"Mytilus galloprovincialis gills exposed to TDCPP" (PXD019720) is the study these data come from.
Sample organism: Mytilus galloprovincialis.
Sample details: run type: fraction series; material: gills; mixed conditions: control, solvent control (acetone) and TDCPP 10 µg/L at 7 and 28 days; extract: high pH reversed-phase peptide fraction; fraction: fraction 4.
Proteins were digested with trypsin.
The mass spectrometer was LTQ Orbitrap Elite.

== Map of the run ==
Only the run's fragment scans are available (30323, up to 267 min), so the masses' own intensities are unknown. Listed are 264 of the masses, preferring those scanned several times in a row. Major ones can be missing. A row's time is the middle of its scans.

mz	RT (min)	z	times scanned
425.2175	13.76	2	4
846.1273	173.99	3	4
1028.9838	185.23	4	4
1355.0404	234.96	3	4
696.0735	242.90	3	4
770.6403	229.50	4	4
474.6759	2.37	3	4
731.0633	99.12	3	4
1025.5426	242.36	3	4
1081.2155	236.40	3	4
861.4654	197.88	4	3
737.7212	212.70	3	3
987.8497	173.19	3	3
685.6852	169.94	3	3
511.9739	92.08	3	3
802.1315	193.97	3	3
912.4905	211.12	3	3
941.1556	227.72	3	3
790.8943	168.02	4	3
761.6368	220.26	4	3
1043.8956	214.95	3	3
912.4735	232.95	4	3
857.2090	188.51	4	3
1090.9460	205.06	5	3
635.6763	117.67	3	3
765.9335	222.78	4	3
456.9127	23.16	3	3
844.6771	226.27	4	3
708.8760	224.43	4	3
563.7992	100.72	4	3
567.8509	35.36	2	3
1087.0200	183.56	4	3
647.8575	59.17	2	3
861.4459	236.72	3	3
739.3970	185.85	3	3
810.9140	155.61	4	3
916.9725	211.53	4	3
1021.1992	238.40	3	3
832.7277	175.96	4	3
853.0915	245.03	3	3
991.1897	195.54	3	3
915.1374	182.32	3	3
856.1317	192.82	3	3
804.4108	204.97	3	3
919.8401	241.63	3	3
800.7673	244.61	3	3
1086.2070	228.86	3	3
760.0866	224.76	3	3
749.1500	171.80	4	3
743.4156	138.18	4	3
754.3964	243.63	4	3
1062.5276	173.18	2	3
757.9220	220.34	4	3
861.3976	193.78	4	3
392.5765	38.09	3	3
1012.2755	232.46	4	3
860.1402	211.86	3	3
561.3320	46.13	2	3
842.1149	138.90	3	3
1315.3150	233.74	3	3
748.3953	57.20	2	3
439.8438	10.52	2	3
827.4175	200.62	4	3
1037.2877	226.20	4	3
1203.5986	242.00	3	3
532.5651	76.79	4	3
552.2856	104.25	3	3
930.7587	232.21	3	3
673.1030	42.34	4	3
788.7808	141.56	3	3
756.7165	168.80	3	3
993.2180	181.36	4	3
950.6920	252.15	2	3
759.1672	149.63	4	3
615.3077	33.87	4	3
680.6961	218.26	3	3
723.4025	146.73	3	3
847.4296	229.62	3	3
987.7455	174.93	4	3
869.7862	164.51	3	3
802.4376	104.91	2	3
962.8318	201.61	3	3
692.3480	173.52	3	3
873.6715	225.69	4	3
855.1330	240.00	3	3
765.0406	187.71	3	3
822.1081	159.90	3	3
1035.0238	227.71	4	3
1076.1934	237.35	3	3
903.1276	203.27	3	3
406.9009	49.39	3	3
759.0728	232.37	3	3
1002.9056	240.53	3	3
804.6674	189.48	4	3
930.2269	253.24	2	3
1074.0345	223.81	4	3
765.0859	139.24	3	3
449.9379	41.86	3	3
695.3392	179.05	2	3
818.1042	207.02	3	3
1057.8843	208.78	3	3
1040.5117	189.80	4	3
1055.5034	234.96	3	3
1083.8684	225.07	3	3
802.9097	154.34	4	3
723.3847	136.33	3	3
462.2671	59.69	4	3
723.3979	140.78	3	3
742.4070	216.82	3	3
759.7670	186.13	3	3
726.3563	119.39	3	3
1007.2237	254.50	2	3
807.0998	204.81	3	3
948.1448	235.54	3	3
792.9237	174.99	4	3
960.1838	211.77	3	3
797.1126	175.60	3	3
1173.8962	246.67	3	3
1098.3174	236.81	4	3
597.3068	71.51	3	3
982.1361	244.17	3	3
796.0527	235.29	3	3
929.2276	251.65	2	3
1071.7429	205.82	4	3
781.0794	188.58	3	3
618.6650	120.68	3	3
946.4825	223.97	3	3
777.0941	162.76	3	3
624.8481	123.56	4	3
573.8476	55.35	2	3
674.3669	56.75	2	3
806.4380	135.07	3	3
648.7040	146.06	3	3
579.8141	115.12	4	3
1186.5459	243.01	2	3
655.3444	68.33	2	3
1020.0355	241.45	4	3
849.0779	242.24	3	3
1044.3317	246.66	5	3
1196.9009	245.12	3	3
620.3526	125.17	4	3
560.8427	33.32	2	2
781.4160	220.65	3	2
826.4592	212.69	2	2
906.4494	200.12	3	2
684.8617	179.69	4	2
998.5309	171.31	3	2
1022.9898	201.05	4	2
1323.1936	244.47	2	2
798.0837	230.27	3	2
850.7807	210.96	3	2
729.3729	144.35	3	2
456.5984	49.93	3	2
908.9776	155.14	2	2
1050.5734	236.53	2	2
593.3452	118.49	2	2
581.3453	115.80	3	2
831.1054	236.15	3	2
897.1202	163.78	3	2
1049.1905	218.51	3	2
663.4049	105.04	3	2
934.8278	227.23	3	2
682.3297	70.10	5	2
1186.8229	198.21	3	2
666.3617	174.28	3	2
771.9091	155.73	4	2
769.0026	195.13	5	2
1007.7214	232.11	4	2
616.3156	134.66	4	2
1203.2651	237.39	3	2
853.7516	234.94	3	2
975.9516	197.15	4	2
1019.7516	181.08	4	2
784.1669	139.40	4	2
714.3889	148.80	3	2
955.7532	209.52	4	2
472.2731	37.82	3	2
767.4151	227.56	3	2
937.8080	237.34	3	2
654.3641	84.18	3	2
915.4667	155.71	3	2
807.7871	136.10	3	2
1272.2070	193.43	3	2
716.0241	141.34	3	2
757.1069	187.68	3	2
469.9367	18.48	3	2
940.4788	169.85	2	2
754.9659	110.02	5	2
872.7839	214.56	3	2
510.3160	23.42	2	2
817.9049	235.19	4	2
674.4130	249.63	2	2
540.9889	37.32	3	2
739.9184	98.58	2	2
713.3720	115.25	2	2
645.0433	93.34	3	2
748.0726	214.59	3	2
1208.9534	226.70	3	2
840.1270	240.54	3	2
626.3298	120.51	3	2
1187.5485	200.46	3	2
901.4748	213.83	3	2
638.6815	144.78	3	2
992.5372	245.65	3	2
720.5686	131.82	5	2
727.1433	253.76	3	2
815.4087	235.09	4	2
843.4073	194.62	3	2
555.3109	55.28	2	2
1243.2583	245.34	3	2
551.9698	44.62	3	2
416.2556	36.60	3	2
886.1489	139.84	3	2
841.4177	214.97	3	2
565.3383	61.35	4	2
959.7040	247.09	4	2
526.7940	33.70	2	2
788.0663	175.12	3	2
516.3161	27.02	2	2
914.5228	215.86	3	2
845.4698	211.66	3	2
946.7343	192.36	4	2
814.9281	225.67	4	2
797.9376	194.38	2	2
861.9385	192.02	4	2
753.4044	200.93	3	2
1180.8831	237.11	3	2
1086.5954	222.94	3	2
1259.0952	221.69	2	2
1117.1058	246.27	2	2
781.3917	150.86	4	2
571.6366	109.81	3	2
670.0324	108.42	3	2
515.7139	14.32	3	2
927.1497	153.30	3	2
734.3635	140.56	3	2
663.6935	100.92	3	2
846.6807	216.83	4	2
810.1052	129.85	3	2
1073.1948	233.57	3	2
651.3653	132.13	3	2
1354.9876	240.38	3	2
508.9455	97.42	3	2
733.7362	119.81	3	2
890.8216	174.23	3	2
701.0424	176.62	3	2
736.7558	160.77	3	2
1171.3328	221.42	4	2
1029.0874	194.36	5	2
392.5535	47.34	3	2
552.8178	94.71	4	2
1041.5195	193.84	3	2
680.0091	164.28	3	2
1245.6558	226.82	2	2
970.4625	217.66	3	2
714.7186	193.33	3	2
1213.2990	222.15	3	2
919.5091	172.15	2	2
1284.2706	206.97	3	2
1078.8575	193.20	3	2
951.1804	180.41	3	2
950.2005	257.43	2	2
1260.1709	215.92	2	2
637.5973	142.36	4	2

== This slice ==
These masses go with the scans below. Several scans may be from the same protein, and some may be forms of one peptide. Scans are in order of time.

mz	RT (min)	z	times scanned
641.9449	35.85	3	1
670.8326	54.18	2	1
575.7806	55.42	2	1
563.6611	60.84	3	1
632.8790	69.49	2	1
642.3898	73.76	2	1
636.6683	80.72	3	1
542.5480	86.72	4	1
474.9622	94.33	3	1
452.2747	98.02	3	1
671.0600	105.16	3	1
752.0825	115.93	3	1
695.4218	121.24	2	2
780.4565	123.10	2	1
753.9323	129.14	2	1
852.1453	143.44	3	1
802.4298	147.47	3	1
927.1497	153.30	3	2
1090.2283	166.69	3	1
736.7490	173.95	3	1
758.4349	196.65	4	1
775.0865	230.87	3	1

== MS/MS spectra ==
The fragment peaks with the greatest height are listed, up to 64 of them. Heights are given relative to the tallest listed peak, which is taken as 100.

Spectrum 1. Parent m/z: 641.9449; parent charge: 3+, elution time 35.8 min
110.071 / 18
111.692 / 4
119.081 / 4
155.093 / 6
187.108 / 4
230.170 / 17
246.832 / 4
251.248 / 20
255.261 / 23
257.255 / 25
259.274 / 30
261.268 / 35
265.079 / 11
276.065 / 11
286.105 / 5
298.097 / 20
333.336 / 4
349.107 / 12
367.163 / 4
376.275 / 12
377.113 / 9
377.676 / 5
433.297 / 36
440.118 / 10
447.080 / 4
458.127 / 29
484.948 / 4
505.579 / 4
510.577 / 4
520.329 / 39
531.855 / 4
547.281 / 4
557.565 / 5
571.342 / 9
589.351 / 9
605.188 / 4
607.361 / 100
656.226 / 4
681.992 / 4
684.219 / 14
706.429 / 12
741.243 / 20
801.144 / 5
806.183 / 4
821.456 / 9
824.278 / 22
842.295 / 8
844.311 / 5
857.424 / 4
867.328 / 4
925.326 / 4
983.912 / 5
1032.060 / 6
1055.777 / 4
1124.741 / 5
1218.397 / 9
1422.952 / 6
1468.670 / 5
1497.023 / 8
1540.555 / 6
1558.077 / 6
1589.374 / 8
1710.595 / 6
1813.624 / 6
Peaks accounted for: 376.275 -> y1, 433.297 -> y2, 520.329 -> y3, 607.361 -> y4, 706.429 -> y5, 821.456 -> y6, 298.097 -> b2, 458.127 -> b3, 684.219 -> b5, 741.243 -> b6, 842.295 -> b7, 1218.397 -> b10, 589.351 -> y4-H2O, 440.118 -> b3-H2O, 824.278 -> b7-H2O, 925.326 -> b8-H2O, 656.226 -> a5, 187.108 -> int(VS), 276.065 -> int(C(cam)D), 377.113 -> int(TC(cam)D), 110.071 -> Imm-H, 230.170 -> tag ion
Rank 1: HC(cam)C(cam)PEGTTC(cam)DVSSGK(tmt)
How sure: 99%
Source protein: Granulins domain-containing protein (MGAL_10B073416, A0A8B6EV71)

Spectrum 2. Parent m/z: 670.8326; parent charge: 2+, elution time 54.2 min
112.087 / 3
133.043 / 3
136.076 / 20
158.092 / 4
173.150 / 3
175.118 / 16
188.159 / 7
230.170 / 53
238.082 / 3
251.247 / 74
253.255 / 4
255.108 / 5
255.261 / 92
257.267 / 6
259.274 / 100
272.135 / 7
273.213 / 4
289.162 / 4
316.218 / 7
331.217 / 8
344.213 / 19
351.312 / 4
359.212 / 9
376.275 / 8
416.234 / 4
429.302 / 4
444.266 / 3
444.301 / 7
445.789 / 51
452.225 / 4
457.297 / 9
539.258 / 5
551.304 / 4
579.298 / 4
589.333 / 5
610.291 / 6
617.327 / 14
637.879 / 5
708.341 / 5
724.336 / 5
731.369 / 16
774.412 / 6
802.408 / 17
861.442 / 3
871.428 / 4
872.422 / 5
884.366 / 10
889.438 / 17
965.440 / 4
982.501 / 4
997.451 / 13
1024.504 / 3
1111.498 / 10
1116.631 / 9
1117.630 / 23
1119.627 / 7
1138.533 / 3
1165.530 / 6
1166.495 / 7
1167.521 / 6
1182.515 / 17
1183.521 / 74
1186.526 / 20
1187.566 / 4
Peaks accounted for: 175.118 -> y1, 289.162 -> y2, 452.225 -> y3, 539.258 -> y4, 610.291 -> y5, 724.336 -> y6, 884.366 -> y7, 997.451 -> y8, 344.213 -> b1, 457.297 -> b2, 617.327 -> b3, 731.369 -> b4, 802.408 -> b5, 889.438 -> b6, 158.092 -> y1-NH3, 272.135 -> y2-NH3, 871.428 -> b6-H2O, 316.218 -> a1, 429.302 -> a2, 589.333 -> a3, 774.412 -> a5, 861.442 -> a6, 112.087 -> Imm-R-NH3, 133.043 -> Imm-C(cam), 136.076 -> Imm-Y, 230.170 -> tag ion
Rank 1: (tmt)-NLC(cam)NASYNR
How sure: 99%
Source protein: Uncharacterized protein (MGAL_10B035596, A0A8B6G9Y3)

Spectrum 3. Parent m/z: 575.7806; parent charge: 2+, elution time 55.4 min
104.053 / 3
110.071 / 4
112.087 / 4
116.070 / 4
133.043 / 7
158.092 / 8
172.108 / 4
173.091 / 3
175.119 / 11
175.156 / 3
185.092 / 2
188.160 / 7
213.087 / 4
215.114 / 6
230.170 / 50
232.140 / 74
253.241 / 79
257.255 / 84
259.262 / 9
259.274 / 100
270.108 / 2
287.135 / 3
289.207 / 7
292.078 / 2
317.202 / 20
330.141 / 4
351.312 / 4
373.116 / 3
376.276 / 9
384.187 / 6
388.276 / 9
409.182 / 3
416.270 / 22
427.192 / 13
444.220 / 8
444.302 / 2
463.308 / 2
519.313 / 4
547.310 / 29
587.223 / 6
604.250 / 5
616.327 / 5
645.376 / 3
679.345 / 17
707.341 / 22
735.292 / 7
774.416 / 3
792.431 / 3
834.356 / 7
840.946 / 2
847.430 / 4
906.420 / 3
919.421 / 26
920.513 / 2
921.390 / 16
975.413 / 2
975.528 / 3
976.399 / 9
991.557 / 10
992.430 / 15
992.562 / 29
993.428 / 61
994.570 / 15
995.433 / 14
Peaks accounted for: 175.119 -> y1, 232.140 -> y2, 444.220 -> y4, 604.250 -> y5, 735.292 -> y6, 834.356 -> y7, 317.202 -> b1, 416.270 -> b2, 547.310 -> b3, 707.341 -> b4, 919.421 -> b6, 158.092 -> y1-NH3, 215.114 -> y2-NH3, 330.141 -> y3-NH3, 427.192 -> y4-NH3, 587.223 -> y5-NH3, 289.207 -> a1, 388.276 -> a2, 519.313 -> a3, 679.345 -> a4, 270.108 -> int(PDG), 373.116 -> int(C(cam)PD), 104.053 -> Imm-M, 112.087 -> Imm-R-NH3, 133.043 -> Imm-C(cam), 230.170 -> tag ion
Rank 1: (tmt)-SVMC(cam)PDGR
How sure: 99%
Source protein: Granulins domain-containing protein (MGAL_10B073416, A0A8B6EV71)

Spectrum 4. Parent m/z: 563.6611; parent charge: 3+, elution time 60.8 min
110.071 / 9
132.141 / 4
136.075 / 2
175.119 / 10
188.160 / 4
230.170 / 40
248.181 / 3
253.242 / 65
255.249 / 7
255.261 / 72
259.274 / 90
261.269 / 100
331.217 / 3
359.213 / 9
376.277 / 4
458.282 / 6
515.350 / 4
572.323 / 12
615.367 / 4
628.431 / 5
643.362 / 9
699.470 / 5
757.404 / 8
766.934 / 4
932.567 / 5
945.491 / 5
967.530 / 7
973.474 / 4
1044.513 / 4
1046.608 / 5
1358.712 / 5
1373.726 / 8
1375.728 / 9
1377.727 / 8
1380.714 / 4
Peaks accounted for: 175.119 -> y1, 932.567 -> y6, 1046.608 -> y7, 359.213 -> b1, 458.282 -> b2, 572.323 -> b3, 643.362 -> b4, 757.404 -> b5, 973.474 -> b7, 1044.513 -> b8, 515.350 -> y2-NH3, 628.431 -> y3-NH3, 699.470 -> y4-NH3, 331.217 -> a1, 615.367 -> a4, 230.170 -> tag ion
Rank 1: (tmt)-EVNANSEALK(tmt)R
How sure: 99%
Source protein: V-type proton ATPase subunit a (MGAL_10B089683, A0A8B6ED74)

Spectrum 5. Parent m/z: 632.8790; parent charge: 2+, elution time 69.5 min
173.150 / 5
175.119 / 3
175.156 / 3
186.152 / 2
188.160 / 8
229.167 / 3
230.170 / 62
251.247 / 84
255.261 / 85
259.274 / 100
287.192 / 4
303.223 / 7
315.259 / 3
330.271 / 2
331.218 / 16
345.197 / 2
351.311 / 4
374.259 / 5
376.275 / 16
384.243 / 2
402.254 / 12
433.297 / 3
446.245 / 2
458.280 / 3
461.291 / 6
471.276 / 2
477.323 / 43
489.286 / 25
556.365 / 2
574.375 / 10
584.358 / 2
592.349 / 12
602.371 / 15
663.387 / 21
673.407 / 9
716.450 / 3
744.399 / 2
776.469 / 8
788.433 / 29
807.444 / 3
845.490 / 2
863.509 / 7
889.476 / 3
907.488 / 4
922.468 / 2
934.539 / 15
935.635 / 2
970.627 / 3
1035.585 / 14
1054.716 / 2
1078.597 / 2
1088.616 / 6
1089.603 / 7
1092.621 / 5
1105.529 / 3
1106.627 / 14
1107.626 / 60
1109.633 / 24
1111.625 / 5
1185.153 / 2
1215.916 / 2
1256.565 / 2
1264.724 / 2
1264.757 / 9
Peaks accounted for: 376.275 -> y1, 477.323 -> y2, 592.349 -> y3, 663.387 -> y4, 776.469 -> y5, 863.509 -> y6, 934.539 -> y7, 331.218 -> b1, 402.254 -> b2, 489.286 -> b3, 602.371 -> b4, 673.407 -> b5, 788.433 -> b6, 889.476 -> b7, 845.490 -> y6-H2O, 384.243 -> b2-H2O, 471.276 -> b3-H2O, 584.358 -> b4-H2O, 303.223 -> a1, 374.259 -> a2, 461.291 -> a3, 574.375 -> a4, 1264.757 -> prec, 230.170 -> tag ion
Rank 1: (tmt)-TASIADTK(tmt)
How sure: 99%
Source protein: Cilia- and flagella-associated protein 251 (MGAL_10B054401, A0A8B6G643)

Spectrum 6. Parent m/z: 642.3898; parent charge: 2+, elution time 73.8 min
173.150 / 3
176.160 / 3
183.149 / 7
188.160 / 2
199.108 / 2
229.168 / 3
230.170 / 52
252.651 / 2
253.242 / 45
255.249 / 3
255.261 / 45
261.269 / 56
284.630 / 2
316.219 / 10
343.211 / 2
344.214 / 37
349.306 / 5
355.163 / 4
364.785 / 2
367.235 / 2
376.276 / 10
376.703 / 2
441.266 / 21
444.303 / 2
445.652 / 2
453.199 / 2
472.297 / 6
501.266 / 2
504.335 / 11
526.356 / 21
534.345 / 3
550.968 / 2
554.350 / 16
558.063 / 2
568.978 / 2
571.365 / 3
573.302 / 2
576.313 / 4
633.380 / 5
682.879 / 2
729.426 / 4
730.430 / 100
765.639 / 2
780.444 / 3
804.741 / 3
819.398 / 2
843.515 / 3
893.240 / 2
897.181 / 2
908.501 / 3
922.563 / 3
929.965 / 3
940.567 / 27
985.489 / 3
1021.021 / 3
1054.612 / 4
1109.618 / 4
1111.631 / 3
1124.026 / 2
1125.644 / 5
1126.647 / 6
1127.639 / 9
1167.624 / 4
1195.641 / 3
Peaks accounted for: 376.276 -> y1, 504.335 -> y2, 633.380 -> y3, 730.430 -> y4, 843.515 -> y5, 940.567 -> y6, 344.214 -> b1, 441.266 -> b2, 554.350 -> b3, 780.444 -> b5, 908.501 -> b6, 922.563 -> y6-H2O, 316.219 -> a1, 526.356 -> a3, 355.163 -> int(PEQ), 230.170 -> tag ion
Rank 1: (tmt)-NPIPEQK(tmt)
How sure: 99%
Source protein: Uncharacterized protein (MGAL_10B035596, A0A8B6G9Y3)

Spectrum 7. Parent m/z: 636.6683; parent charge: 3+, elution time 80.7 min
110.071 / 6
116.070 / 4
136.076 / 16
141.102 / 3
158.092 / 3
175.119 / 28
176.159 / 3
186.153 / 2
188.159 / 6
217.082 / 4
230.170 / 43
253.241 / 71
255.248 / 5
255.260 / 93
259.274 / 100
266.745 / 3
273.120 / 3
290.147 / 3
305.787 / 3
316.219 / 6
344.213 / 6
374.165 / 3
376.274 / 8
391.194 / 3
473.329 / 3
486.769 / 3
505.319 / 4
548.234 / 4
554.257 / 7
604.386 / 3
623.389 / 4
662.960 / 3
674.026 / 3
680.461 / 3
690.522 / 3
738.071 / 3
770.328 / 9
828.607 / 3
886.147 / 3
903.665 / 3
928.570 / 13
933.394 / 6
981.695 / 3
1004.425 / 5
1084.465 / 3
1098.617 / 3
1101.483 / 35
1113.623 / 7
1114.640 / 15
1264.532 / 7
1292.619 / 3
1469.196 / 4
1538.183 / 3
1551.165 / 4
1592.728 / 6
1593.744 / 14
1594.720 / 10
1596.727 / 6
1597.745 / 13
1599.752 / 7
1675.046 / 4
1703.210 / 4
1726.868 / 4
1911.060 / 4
Peaks accounted for: 175.119 -> y1, 290.147 -> y2, 391.194 -> y3, 554.257 -> y4, 770.328 -> y6, 933.394 -> y7, 1004.425 -> y8, 1101.483 -> y9, 1264.532 -> y10, 158.092 -> y1-NH3, 273.120 -> y2-NH3, 374.165 -> y3-NH3, 1084.465 -> y9-NH3, 136.076 -> Imm-Y, 230.170 -> tag ion
Rank 1: (tmt)-GK(tmt)YPAYSEYTDR
How sure: 99%
Source protein: Uncharacterized protein (MGAL_10B091031, A0A8B6BW23)

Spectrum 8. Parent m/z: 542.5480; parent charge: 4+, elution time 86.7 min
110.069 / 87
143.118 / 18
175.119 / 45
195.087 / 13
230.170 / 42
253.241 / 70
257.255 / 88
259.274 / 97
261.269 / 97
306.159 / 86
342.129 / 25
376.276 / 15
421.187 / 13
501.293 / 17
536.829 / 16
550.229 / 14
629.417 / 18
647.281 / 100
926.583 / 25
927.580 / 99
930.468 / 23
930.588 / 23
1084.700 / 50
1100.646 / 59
Peaks accounted for: 175.119 -> y1, 306.159 -> y2, 421.187 -> y3, 550.229 -> y4, 647.281 -> y5, 930.468 -> y8, 501.293 -> b5^2, 1100.646 -> b6, 342.129 -> int(PED), 110.069 -> Imm-H, 230.170 -> tag ion
Rank 1: (tmt)-GNK(tmt)ENVHGLIPEDMR
How sure: 99%
Source protein: Phosphatidylinositol transfer protein N-terminal domain-containing protein (MGAL_10B017931, A0A8B6HP84)

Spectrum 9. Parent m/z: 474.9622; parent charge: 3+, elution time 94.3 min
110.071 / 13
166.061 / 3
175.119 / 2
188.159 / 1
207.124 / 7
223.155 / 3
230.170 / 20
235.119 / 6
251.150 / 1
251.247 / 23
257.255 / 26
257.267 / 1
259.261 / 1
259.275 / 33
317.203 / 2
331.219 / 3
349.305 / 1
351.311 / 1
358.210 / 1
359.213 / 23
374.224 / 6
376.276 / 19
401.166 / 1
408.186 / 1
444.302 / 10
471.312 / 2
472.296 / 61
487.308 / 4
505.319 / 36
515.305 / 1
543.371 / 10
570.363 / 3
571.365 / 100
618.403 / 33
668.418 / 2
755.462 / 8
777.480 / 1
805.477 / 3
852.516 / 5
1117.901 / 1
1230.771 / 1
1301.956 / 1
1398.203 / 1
Peaks accounted for: 376.276 -> y1, 505.319 -> y2, 618.403 -> y3, 755.462 -> y4, 852.516 -> y5, 359.213 -> b1, 472.296 -> b2, 571.365 -> b3, 668.418 -> b4, 805.477 -> b5, 487.308 -> y2-H2O, 515.305 -> b7-H2O^2, 331.219 -> a1, 444.302 -> a2, 543.371 -> a3, 777.480 -> a5, 207.124 -> int(PH-CO), 223.155 -> int(HI-CO), 235.119 -> int(PH), 251.150 -> int(HI), 110.071 -> Imm-H, 230.170 -> tag ion
Rank 1: (tmt)-EIVPHIEK(tmt)
How sure: 99%
Source protein: Dehydrogenase/reductase SDR family member 4 (MGAL_10B089677, A0A8B6C2Q4)

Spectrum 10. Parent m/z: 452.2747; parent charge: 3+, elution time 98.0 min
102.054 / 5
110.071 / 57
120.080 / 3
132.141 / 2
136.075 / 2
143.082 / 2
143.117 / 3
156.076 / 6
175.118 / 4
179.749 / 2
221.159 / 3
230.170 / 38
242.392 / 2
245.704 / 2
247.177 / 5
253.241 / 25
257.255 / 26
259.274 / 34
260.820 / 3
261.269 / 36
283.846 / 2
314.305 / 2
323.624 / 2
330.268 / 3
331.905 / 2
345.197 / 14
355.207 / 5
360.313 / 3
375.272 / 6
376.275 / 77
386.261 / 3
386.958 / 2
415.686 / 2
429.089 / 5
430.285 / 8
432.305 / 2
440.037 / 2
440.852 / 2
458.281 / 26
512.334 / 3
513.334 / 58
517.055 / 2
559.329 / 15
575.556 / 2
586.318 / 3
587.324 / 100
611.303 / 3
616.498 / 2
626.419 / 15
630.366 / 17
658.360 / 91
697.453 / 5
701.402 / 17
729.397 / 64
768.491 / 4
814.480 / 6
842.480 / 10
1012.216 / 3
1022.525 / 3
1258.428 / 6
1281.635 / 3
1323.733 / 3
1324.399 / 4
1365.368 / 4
Peaks accounted for: 376.275 -> y1, 513.334 -> y2, 626.419 -> y3, 697.453 -> y4, 768.491 -> y5, 345.197 -> b1, 458.281 -> b2, 587.324 -> b3, 658.360 -> b4, 729.397 -> b5, 842.480 -> b6, 430.285 -> a2, 559.329 -> a3, 630.366 -> a4, 701.402 -> a5, 814.480 -> a6, 143.082 -> int(AA), 102.054 -> Imm-E, 110.071 -> Imm-H, 230.170 -> tag ion
Rank 1: (tmt)-DLEAALHK(tmt)
How sure: 99%
Source protein: Coiled-coil domain-containing protein 171 (MGAL_10B033415, A0A8B6FZ96)

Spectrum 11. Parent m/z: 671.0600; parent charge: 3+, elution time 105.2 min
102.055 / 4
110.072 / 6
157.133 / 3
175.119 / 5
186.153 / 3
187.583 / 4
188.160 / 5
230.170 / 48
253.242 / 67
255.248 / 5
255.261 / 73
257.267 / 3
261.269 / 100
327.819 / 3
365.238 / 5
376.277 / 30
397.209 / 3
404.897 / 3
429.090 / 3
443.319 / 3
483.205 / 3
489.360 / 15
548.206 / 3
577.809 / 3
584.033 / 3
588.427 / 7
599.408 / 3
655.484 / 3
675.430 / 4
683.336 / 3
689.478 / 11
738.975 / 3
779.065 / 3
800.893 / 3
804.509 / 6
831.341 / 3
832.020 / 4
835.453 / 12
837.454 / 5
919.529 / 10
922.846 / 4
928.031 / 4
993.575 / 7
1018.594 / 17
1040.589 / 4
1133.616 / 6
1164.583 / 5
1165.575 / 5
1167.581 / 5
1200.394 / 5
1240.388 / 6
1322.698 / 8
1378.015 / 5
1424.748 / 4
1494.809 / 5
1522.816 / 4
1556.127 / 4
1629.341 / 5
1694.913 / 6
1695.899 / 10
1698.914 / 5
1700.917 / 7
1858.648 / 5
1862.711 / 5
Peaks accounted for: 376.277 -> y1, 489.360 -> y2, 588.427 -> y3, 689.478 -> y4, 804.509 -> y5, 919.529 -> y6, 1018.594 -> y7, 1133.616 -> y8, 993.575 -> b4, 1322.698 -> b7, 1522.816 -> b9, 365.238 -> a1, 1494.809 -> a9, 230.170 -> tag ion
Rank 1: (tmt)-YK(tmt)QDVDDTVLK(tmt)
How sure: 99%
Source protein: CAP-Gly domain-containing linker protein 1 (MGAL_10B010417, A0A8B6HH45)

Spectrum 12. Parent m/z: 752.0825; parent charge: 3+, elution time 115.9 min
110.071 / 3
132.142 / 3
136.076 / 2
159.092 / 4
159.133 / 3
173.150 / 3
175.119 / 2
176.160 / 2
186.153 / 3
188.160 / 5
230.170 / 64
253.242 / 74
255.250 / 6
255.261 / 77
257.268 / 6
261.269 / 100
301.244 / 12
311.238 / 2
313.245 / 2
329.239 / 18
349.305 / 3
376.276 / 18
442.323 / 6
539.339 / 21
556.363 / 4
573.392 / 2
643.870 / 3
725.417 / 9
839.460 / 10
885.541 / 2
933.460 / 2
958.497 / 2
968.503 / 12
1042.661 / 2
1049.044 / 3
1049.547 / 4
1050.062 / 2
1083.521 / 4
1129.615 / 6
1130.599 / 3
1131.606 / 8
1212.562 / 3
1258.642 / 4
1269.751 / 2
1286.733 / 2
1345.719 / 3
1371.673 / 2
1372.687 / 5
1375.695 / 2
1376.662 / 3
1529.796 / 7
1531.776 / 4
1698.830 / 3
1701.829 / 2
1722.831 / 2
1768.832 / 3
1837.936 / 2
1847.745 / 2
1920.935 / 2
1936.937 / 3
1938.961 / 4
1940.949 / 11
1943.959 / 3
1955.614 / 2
Peaks accounted for: 376.276 -> y1, 539.339 -> y2, 725.417 -> y3, 839.460 -> y4, 968.503 -> y5, 1083.521 -> y6, 1212.562 -> y7, 329.239 -> b1, 442.323 -> b2, 556.363 -> b3, 1042.661 -> b5, 1286.733 -> b7, 643.870 -> b7^2, 1529.796 -> b9, 301.244 -> a1, 136.076 -> Imm-Y, 159.092 -> Imm-W, 230.170 -> tag ion
Rank 1: (tmt)-VINK(tmt)EEDENWYK(tmt)
How sure: 99%
Source protein: Growth factor receptor-binding protein 2 (MGAL_10B069296, A0A8B6FJI3)

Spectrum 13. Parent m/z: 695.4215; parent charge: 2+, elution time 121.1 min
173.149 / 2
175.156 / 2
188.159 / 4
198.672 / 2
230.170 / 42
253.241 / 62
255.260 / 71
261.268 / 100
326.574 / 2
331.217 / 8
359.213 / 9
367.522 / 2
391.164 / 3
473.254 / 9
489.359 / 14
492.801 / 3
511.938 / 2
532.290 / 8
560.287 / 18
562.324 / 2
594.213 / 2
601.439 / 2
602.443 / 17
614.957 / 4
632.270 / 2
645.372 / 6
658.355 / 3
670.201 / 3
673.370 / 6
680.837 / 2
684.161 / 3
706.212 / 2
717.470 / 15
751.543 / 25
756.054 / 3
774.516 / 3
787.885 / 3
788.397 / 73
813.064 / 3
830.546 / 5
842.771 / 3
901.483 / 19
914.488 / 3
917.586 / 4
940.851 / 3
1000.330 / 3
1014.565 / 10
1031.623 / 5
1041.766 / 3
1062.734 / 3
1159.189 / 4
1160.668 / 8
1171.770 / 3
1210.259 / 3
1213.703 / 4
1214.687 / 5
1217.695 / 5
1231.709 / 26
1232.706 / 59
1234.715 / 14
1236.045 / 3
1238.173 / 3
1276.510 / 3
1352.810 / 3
Peaks accounted for: 489.359 -> y2, 602.443 -> y3, 717.470 -> y4, 830.546 -> y5, 917.586 -> y6, 1031.623 -> y7, 359.213 -> b1, 473.254 -> b2, 560.287 -> b3, 673.370 -> b4, 788.397 -> b5, 901.483 -> b6, 1014.565 -> b7, 331.217 -> a1, 532.290 -> a3, 645.372 -> a4, 230.170 -> tag ion
Rank 1: (tmt)-ENSIDILK(tmt)
How sure: 65%
Also possible: (tmt)-ENSIDLLK(tmt) (prob. 35%)
Leucine and isoleucine cannot be told apart here.
Source protein: CXXC motif containing zinc binding protein (MGAL_10B053889, A0A8B6GJV2)

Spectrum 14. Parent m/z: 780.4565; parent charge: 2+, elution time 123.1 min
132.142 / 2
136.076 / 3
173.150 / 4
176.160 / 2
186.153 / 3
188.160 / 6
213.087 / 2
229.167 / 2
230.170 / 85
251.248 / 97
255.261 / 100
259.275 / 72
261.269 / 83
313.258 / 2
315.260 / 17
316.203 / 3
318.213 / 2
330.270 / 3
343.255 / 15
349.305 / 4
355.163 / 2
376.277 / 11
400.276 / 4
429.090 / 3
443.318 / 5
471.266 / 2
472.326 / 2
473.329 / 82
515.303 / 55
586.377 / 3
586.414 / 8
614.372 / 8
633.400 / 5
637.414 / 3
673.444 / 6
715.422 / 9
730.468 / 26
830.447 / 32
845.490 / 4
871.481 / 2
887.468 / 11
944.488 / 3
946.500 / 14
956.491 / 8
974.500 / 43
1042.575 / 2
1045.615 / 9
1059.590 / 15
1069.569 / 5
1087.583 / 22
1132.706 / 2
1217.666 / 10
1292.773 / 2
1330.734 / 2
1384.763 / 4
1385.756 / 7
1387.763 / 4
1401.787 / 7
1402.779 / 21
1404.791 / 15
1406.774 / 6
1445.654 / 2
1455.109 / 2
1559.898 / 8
Peaks accounted for: 376.277 -> y1, 473.329 -> y2, 586.414 -> y3, 673.444 -> y4, 730.468 -> y5, 845.490 -> y6, 1045.615 -> y8, 1217.666 -> y10, 343.255 -> b1, 400.276 -> b2, 515.303 -> b3, 614.372 -> b4, 715.422 -> b5, 830.447 -> b6, 887.468 -> b7, 974.500 -> b8, 1087.583 -> b9, 956.491 -> b8-H2O, 1069.569 -> b9-H2O, 315.260 -> a1, 586.377 -> a4, 946.500 -> a8, 1059.590 -> a9, 1559.898 -> prec, 230.170 -> tag ion
Rank 1: (tmt)-IGDVTDGSLPK(tmt)
How sure: 99%
Source protein: Uncharacterized protein (MGAL_10B035596, A0A8B6G9Y3)

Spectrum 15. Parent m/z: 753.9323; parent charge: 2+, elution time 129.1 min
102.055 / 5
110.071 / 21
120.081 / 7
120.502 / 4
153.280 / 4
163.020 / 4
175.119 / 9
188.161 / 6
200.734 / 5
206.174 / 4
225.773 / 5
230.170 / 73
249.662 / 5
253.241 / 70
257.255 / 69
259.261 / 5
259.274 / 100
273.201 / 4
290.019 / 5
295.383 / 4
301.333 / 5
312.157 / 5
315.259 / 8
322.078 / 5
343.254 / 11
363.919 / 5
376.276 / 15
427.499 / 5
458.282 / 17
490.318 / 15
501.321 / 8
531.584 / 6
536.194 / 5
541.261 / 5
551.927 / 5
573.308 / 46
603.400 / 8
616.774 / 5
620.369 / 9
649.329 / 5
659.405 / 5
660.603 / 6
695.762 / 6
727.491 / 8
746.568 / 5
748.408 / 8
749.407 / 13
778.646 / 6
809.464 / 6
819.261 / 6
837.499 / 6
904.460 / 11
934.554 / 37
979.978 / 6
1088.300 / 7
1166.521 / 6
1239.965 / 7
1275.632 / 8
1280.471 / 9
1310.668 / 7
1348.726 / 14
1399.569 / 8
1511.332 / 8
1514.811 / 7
Peaks accounted for: 376.276 -> y1, 490.318 -> y2, 603.400 -> y3, 837.499 -> y5, 934.554 -> y6, 343.254 -> b1, 458.282 -> b2, 573.308 -> b3, 904.460 -> b6, 315.259 -> a1, 120.081 -> Imm-F, 230.170 -> tag ion
Rank 1: (tmt)-IDDPSFINK(tmt)
How sure: 99%
Source protein: NADPH-ferrihemoprotein reductase (MGAL_10B064900, A0A8B6F0F2)

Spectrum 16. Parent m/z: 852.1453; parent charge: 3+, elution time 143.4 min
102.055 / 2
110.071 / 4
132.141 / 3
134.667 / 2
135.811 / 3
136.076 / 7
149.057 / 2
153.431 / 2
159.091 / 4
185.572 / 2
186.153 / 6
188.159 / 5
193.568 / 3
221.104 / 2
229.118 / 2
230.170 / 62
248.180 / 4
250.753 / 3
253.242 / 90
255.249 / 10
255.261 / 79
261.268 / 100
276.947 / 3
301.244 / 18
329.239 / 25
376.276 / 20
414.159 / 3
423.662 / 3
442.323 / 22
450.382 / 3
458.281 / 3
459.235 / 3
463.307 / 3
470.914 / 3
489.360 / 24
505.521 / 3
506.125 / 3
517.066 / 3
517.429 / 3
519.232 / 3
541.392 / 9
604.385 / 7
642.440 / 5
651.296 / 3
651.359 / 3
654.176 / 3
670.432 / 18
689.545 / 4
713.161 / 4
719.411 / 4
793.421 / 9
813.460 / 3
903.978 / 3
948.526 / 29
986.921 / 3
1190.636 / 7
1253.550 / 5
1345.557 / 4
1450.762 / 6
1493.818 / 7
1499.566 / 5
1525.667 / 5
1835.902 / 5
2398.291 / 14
Peaks accounted for: 376.276 -> y1, 489.360 -> y2, 604.385 -> y3, 719.411 -> y4, 1493.818 -> y9, 329.239 -> b1, 442.323 -> b2, 541.392 -> b3, 670.432 -> b4, 948.526 -> b6, 301.244 -> a1, 642.440 -> a4, 102.055 -> Imm-E, 136.076 -> Imm-Y, 230.170 -> tag ion
Rank 1: (tmt)-VLVEYDLENSSK(tmt)DDLK(tmt)
How sure: 99%
Source protein: Cilia- and flagella-associated protein 251 (MGAL_10B054401, A0A8B6G643)

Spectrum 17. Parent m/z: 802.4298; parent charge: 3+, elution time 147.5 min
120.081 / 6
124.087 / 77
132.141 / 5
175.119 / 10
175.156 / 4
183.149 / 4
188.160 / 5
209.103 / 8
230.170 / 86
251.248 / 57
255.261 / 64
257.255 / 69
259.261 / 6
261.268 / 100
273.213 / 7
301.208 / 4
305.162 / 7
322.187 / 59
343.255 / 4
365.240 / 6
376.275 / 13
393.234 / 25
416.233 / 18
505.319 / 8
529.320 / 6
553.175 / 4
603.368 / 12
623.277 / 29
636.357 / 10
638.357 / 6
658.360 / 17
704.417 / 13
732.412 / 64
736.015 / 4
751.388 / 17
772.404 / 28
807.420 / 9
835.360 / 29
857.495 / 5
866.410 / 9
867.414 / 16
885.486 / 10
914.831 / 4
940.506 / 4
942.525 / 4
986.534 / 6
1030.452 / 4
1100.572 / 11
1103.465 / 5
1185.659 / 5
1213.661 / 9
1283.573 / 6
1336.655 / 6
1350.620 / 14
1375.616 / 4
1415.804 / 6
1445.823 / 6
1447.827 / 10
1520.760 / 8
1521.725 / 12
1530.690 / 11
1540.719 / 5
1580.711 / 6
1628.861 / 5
Peaks accounted for: 175.119 -> y1, 322.187 -> y2, 623.277 -> y5, 835.360 -> y7, 301.208 -> b1, 416.233 -> b2, 529.320 -> b3, 658.360 -> b4, 772.404 -> b5, 885.486 -> b6, 986.534 -> b7, 1100.572 -> b8, 1213.661 -> b9, 305.162 -> y2-NH3, 273.213 -> a1, 857.495 -> a6, 1185.659 -> a9, 120.081 -> Imm-F, 230.170 -> tag ion
Rank 1: (tmt)-ADLENITNLK(tmt)PDGEDFR
How sure: 99%
Source protein: CXXC motif containing zinc binding protein (MGAL_10B053889, A0A8B6GJV2)

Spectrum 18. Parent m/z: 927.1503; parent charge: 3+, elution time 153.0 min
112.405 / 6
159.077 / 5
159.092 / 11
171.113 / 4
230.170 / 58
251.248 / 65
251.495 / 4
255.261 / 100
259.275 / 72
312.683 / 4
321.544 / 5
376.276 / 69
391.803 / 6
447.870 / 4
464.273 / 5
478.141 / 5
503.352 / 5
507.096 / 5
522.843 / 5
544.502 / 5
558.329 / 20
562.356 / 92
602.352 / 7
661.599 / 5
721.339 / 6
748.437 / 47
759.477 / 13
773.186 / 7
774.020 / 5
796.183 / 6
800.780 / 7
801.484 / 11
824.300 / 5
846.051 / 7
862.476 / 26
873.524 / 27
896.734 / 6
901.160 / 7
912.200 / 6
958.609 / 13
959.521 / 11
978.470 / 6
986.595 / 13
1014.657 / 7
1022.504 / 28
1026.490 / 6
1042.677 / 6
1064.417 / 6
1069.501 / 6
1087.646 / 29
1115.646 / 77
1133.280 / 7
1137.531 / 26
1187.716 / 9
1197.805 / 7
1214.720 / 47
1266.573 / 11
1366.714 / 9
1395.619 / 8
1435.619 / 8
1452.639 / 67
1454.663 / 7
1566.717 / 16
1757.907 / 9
Peaks accounted for: 376.276 -> y1, 562.356 -> y2, 748.437 -> y3, 862.476 -> y4, 1022.504 -> y5, 1137.531 -> y6, 1266.573 -> y7, 1395.619 -> y8, 1452.639 -> y9, 759.477 -> b3, 873.524 -> b4, 986.595 -> b5, 1115.646 -> b6, 558.329 -> b6^2, 1214.720 -> b7, 1757.907 -> b12, 1435.619 -> y9-NH3, 958.609 -> a5, 1087.646 -> a6, 171.113 -> int(IG), 159.092 -> Imm-W, 230.170 -> tag ion
Rank 1: (tmt)-K(tmt)GDNIEVIGEEDC(cam)NWWK(tmt)
How sure: 99%
Source protein: Growth factor receptor-binding protein 2 (MGAL_10B069296, A0A8B6FJI3)

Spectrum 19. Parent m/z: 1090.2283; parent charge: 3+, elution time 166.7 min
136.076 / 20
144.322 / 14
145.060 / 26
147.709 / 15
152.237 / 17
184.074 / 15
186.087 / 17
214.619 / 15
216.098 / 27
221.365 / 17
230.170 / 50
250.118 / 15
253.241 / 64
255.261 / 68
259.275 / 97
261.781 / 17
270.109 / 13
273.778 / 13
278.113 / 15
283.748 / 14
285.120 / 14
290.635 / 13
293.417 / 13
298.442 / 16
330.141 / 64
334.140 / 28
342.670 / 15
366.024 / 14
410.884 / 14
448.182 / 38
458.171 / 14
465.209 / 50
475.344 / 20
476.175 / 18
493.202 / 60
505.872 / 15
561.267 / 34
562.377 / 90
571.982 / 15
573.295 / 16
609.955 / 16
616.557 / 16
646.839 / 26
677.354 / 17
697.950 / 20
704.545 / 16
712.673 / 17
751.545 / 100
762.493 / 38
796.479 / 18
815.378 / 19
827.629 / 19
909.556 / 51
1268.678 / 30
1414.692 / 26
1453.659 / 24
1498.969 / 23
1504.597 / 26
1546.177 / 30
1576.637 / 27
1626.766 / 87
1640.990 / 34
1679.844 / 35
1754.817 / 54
Peaks accounted for: 475.344 -> y2, 562.377 -> y3, 762.493 -> y5, 909.556 -> y6, 1679.844 -> y14, 145.060 -> b2, 216.098 -> b3, 330.141 -> b4, 493.202 -> b5, 476.175 -> b5-NH3, 465.209 -> a5, 270.109 -> int(PDG), 136.076 -> Imm-Y, 230.170 -> tag ion
Rank 1: SGANYIQPDGAFLVRPSETSPGDFSISVK(tmt)
How sure: 90%
Source protein: Growth factor receptor-binding protein 2 (MGAL_10B069296, A0A8B6FJI3)

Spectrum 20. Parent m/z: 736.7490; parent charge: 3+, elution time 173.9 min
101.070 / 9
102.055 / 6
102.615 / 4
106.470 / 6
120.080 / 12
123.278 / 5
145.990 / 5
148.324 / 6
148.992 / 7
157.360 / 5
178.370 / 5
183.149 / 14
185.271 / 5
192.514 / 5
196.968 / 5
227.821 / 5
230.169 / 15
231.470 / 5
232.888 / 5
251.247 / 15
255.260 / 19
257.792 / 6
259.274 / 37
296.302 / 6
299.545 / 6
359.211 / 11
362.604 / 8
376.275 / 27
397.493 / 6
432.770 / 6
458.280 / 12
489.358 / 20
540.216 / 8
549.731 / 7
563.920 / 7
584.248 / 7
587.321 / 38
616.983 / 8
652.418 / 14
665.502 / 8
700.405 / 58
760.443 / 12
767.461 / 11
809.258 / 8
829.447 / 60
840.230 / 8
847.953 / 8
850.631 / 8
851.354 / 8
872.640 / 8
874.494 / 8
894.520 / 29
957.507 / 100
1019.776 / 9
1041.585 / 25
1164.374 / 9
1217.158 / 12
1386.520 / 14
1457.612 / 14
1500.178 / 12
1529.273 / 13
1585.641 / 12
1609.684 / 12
Peaks accounted for: 376.275 -> y1, 489.358 -> y2, 652.418 -> y3, 894.520 -> y6, 1041.585 -> y7, 359.211 -> b1, 458.280 -> b2, 587.321 -> b3, 700.405 -> b4, 829.447 -> b5, 957.507 -> b6, 101.070 -> Imm-Q, 102.055 -> Imm-E, 120.080 -> Imm-F, 230.169 -> tag ion
Rank 1: (tmt)-EVELEQPIFGANYIK(tmt)
How sure: 99%
Source protein: GRAM domain-containing protein (MGAL_10B060200, A0A8B6DKA1)

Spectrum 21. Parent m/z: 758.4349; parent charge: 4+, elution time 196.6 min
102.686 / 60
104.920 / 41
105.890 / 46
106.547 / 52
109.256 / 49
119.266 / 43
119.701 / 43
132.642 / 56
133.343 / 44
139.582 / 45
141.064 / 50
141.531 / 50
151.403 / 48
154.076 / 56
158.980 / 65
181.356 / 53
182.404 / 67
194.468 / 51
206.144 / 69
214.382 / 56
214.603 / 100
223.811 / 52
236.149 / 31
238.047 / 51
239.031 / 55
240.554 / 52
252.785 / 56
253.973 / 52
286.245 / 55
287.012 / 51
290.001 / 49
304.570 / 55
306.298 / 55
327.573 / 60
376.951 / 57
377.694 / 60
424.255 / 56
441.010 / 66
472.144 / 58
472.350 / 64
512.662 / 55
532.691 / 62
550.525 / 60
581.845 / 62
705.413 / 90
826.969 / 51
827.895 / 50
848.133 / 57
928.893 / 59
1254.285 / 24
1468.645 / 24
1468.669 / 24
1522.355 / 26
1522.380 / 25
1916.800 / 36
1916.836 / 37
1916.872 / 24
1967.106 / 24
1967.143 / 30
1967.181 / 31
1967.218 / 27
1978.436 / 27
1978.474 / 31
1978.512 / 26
Peaks accounted for: no ion series assigned
Rank 1: no peptide assigned

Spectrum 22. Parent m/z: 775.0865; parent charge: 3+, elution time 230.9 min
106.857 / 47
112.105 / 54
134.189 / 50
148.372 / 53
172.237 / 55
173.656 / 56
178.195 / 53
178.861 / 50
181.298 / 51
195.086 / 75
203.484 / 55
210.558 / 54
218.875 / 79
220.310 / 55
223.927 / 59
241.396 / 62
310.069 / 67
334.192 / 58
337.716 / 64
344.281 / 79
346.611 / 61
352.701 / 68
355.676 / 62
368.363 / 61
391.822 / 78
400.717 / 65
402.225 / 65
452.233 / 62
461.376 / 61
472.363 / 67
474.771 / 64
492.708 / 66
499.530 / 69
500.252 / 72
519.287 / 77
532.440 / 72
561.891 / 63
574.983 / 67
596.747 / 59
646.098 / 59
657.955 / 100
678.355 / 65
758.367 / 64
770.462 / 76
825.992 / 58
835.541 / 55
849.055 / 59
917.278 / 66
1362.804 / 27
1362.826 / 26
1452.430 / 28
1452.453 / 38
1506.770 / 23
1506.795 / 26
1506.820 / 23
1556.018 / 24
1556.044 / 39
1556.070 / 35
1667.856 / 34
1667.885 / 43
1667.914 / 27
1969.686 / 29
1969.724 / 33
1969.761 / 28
Peaks accounted for: no ion series assigned
Rank 1: none found

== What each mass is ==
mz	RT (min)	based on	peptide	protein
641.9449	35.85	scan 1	HC(cam)C(cam)PEGTTC(cam)DVSSGK(tmt)	Granulins domain-containing protein (A0A8B6EV71)
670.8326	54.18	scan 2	(tmt)-NLC(cam)NASYNR	Uncharacterized protein (A0A8B6G9Y3)
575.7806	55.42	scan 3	(tmt)-SVMC(cam)PDGR	Granulins domain-containing protein (A0A8B6EV71)
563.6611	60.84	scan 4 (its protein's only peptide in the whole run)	(tmt)-EVNANSEALK(tmt)R	V-type proton ATPase subunit a (A0A8B6ED74) (rests on one peptide)
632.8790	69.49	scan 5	(tmt)-TASIADTK(tmt)	Cilia- and flagella-associated protein 251 (A0A8B6G643)
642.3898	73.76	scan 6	(tmt)-NPIPEQK(tmt)	Uncharacterized protein (A0A8B6G9Y3)
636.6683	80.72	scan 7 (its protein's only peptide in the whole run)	(tmt)-GK(tmt)YPAYSEYTDR	Uncharacterized protein (A0A8B6BW23) (rests on one peptide)
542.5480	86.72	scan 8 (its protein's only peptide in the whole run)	(tmt)-GNK(tmt)ENVHGLIPEDMR	Phosphatidylinositol transfer protein N-terminal domain-containing protein (A0A8B6HP84) (rests on one peptide)
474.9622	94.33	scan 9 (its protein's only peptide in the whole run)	(tmt)-EIVPHIEK(tmt)	Dehydrogenase/reductase SDR family member 4 (A0A8B6C2Q4) (rests on one peptide)
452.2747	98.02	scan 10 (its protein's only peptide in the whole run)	(tmt)-DLEAALHK(tmt)	Coiled-coil domain-containing protein 171 (A0A8B6FZ96) (rests on one peptide)
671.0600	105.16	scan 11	(tmt)-YK(tmt)QDVDDTVLK(tmt)	CAP-Gly domain-containing linker protein 1 (A0A8B6HH45)
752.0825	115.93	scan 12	(tmt)-VINK(tmt)EEDENWYK(tmt)	Growth factor receptor-binding protein 2 (A0A8B6FJI3)
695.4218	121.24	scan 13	(tmt)-ENSIDILK(tmt) (I or L uncertain)	CXXC motif containing zinc binding protein (A0A8B6GJV2)
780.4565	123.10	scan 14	(tmt)-IGDVTDGSLPK(tmt)	Uncharacterized protein (A0A8B6G9Y3)
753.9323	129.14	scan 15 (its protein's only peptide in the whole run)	(tmt)-IDDPSFINK(tmt)	NADPH-ferrihemoprotein reductase (A0A8B6F0F2) (rests on one peptide)
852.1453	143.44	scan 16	(tmt)-VLVEYDLENSSK(tmt)DDLK(tmt)	Cilia- and flagella-associated protein 251 (A0A8B6G643)
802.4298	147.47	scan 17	(tmt)-ADLENITNLK(tmt)PDGEDFR	CXXC motif containing zinc binding protein (A0A8B6GJV2)
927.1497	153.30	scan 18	(tmt)-K(tmt)GDNIEVIGEEDC(cam)NWWK(tmt)	Growth factor receptor-binding protein 2 (A0A8B6FJI3)
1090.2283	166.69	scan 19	SGANYIQPDGAFLVRPSETSPGDFSISVK(tmt)	Growth factor receptor-binding protein 2 (A0A8B6FJI3)
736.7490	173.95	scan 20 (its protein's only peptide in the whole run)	(tmt)-EVELEQPIFGANYIK(tmt)	GRAM domain-containing protein (A0A8B6DKA1) (rests on one peptide)
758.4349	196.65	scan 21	unknown	-
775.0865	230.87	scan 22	unknown	-

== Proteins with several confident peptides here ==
- Scans 1 and 3: 2 peptides of Granulins domain-containing protein (MGAL_10B073416, A0A8B6EV71). These scans cover residues 207-214 and 406-420 of its 1026 residues.
- Scans 2, 6 and 14: 3 peptides of Uncharacterized protein (MGAL_10B035596, A0A8B6G9Y3). These scans cover residues 52-71 and 208-214 of its 215 residues.
- Scans 5 and 16: 2 peptides of Cilia- and flagella-associated protein 251 (MGAL_10B054401, A0A8B6G643). These scans cover residues 169-176 and 726-741 of its 1025 residues.
- Scans 12, 18 and 19: 3 peptides of Growth factor receptor-binding protein 2 (MGAL_10B069296, A0A8B6FJI3). These scans cover residues 27-38, 78-106 and 184-200 of its 218 residues.
- Scans 13 and 17: 2 peptides of CXXC motif containing zinc binding protein (MGAL_10B053889, A0A8B6GJV2). These scans cover residues 10-26 and 73-80 of its 161 residues.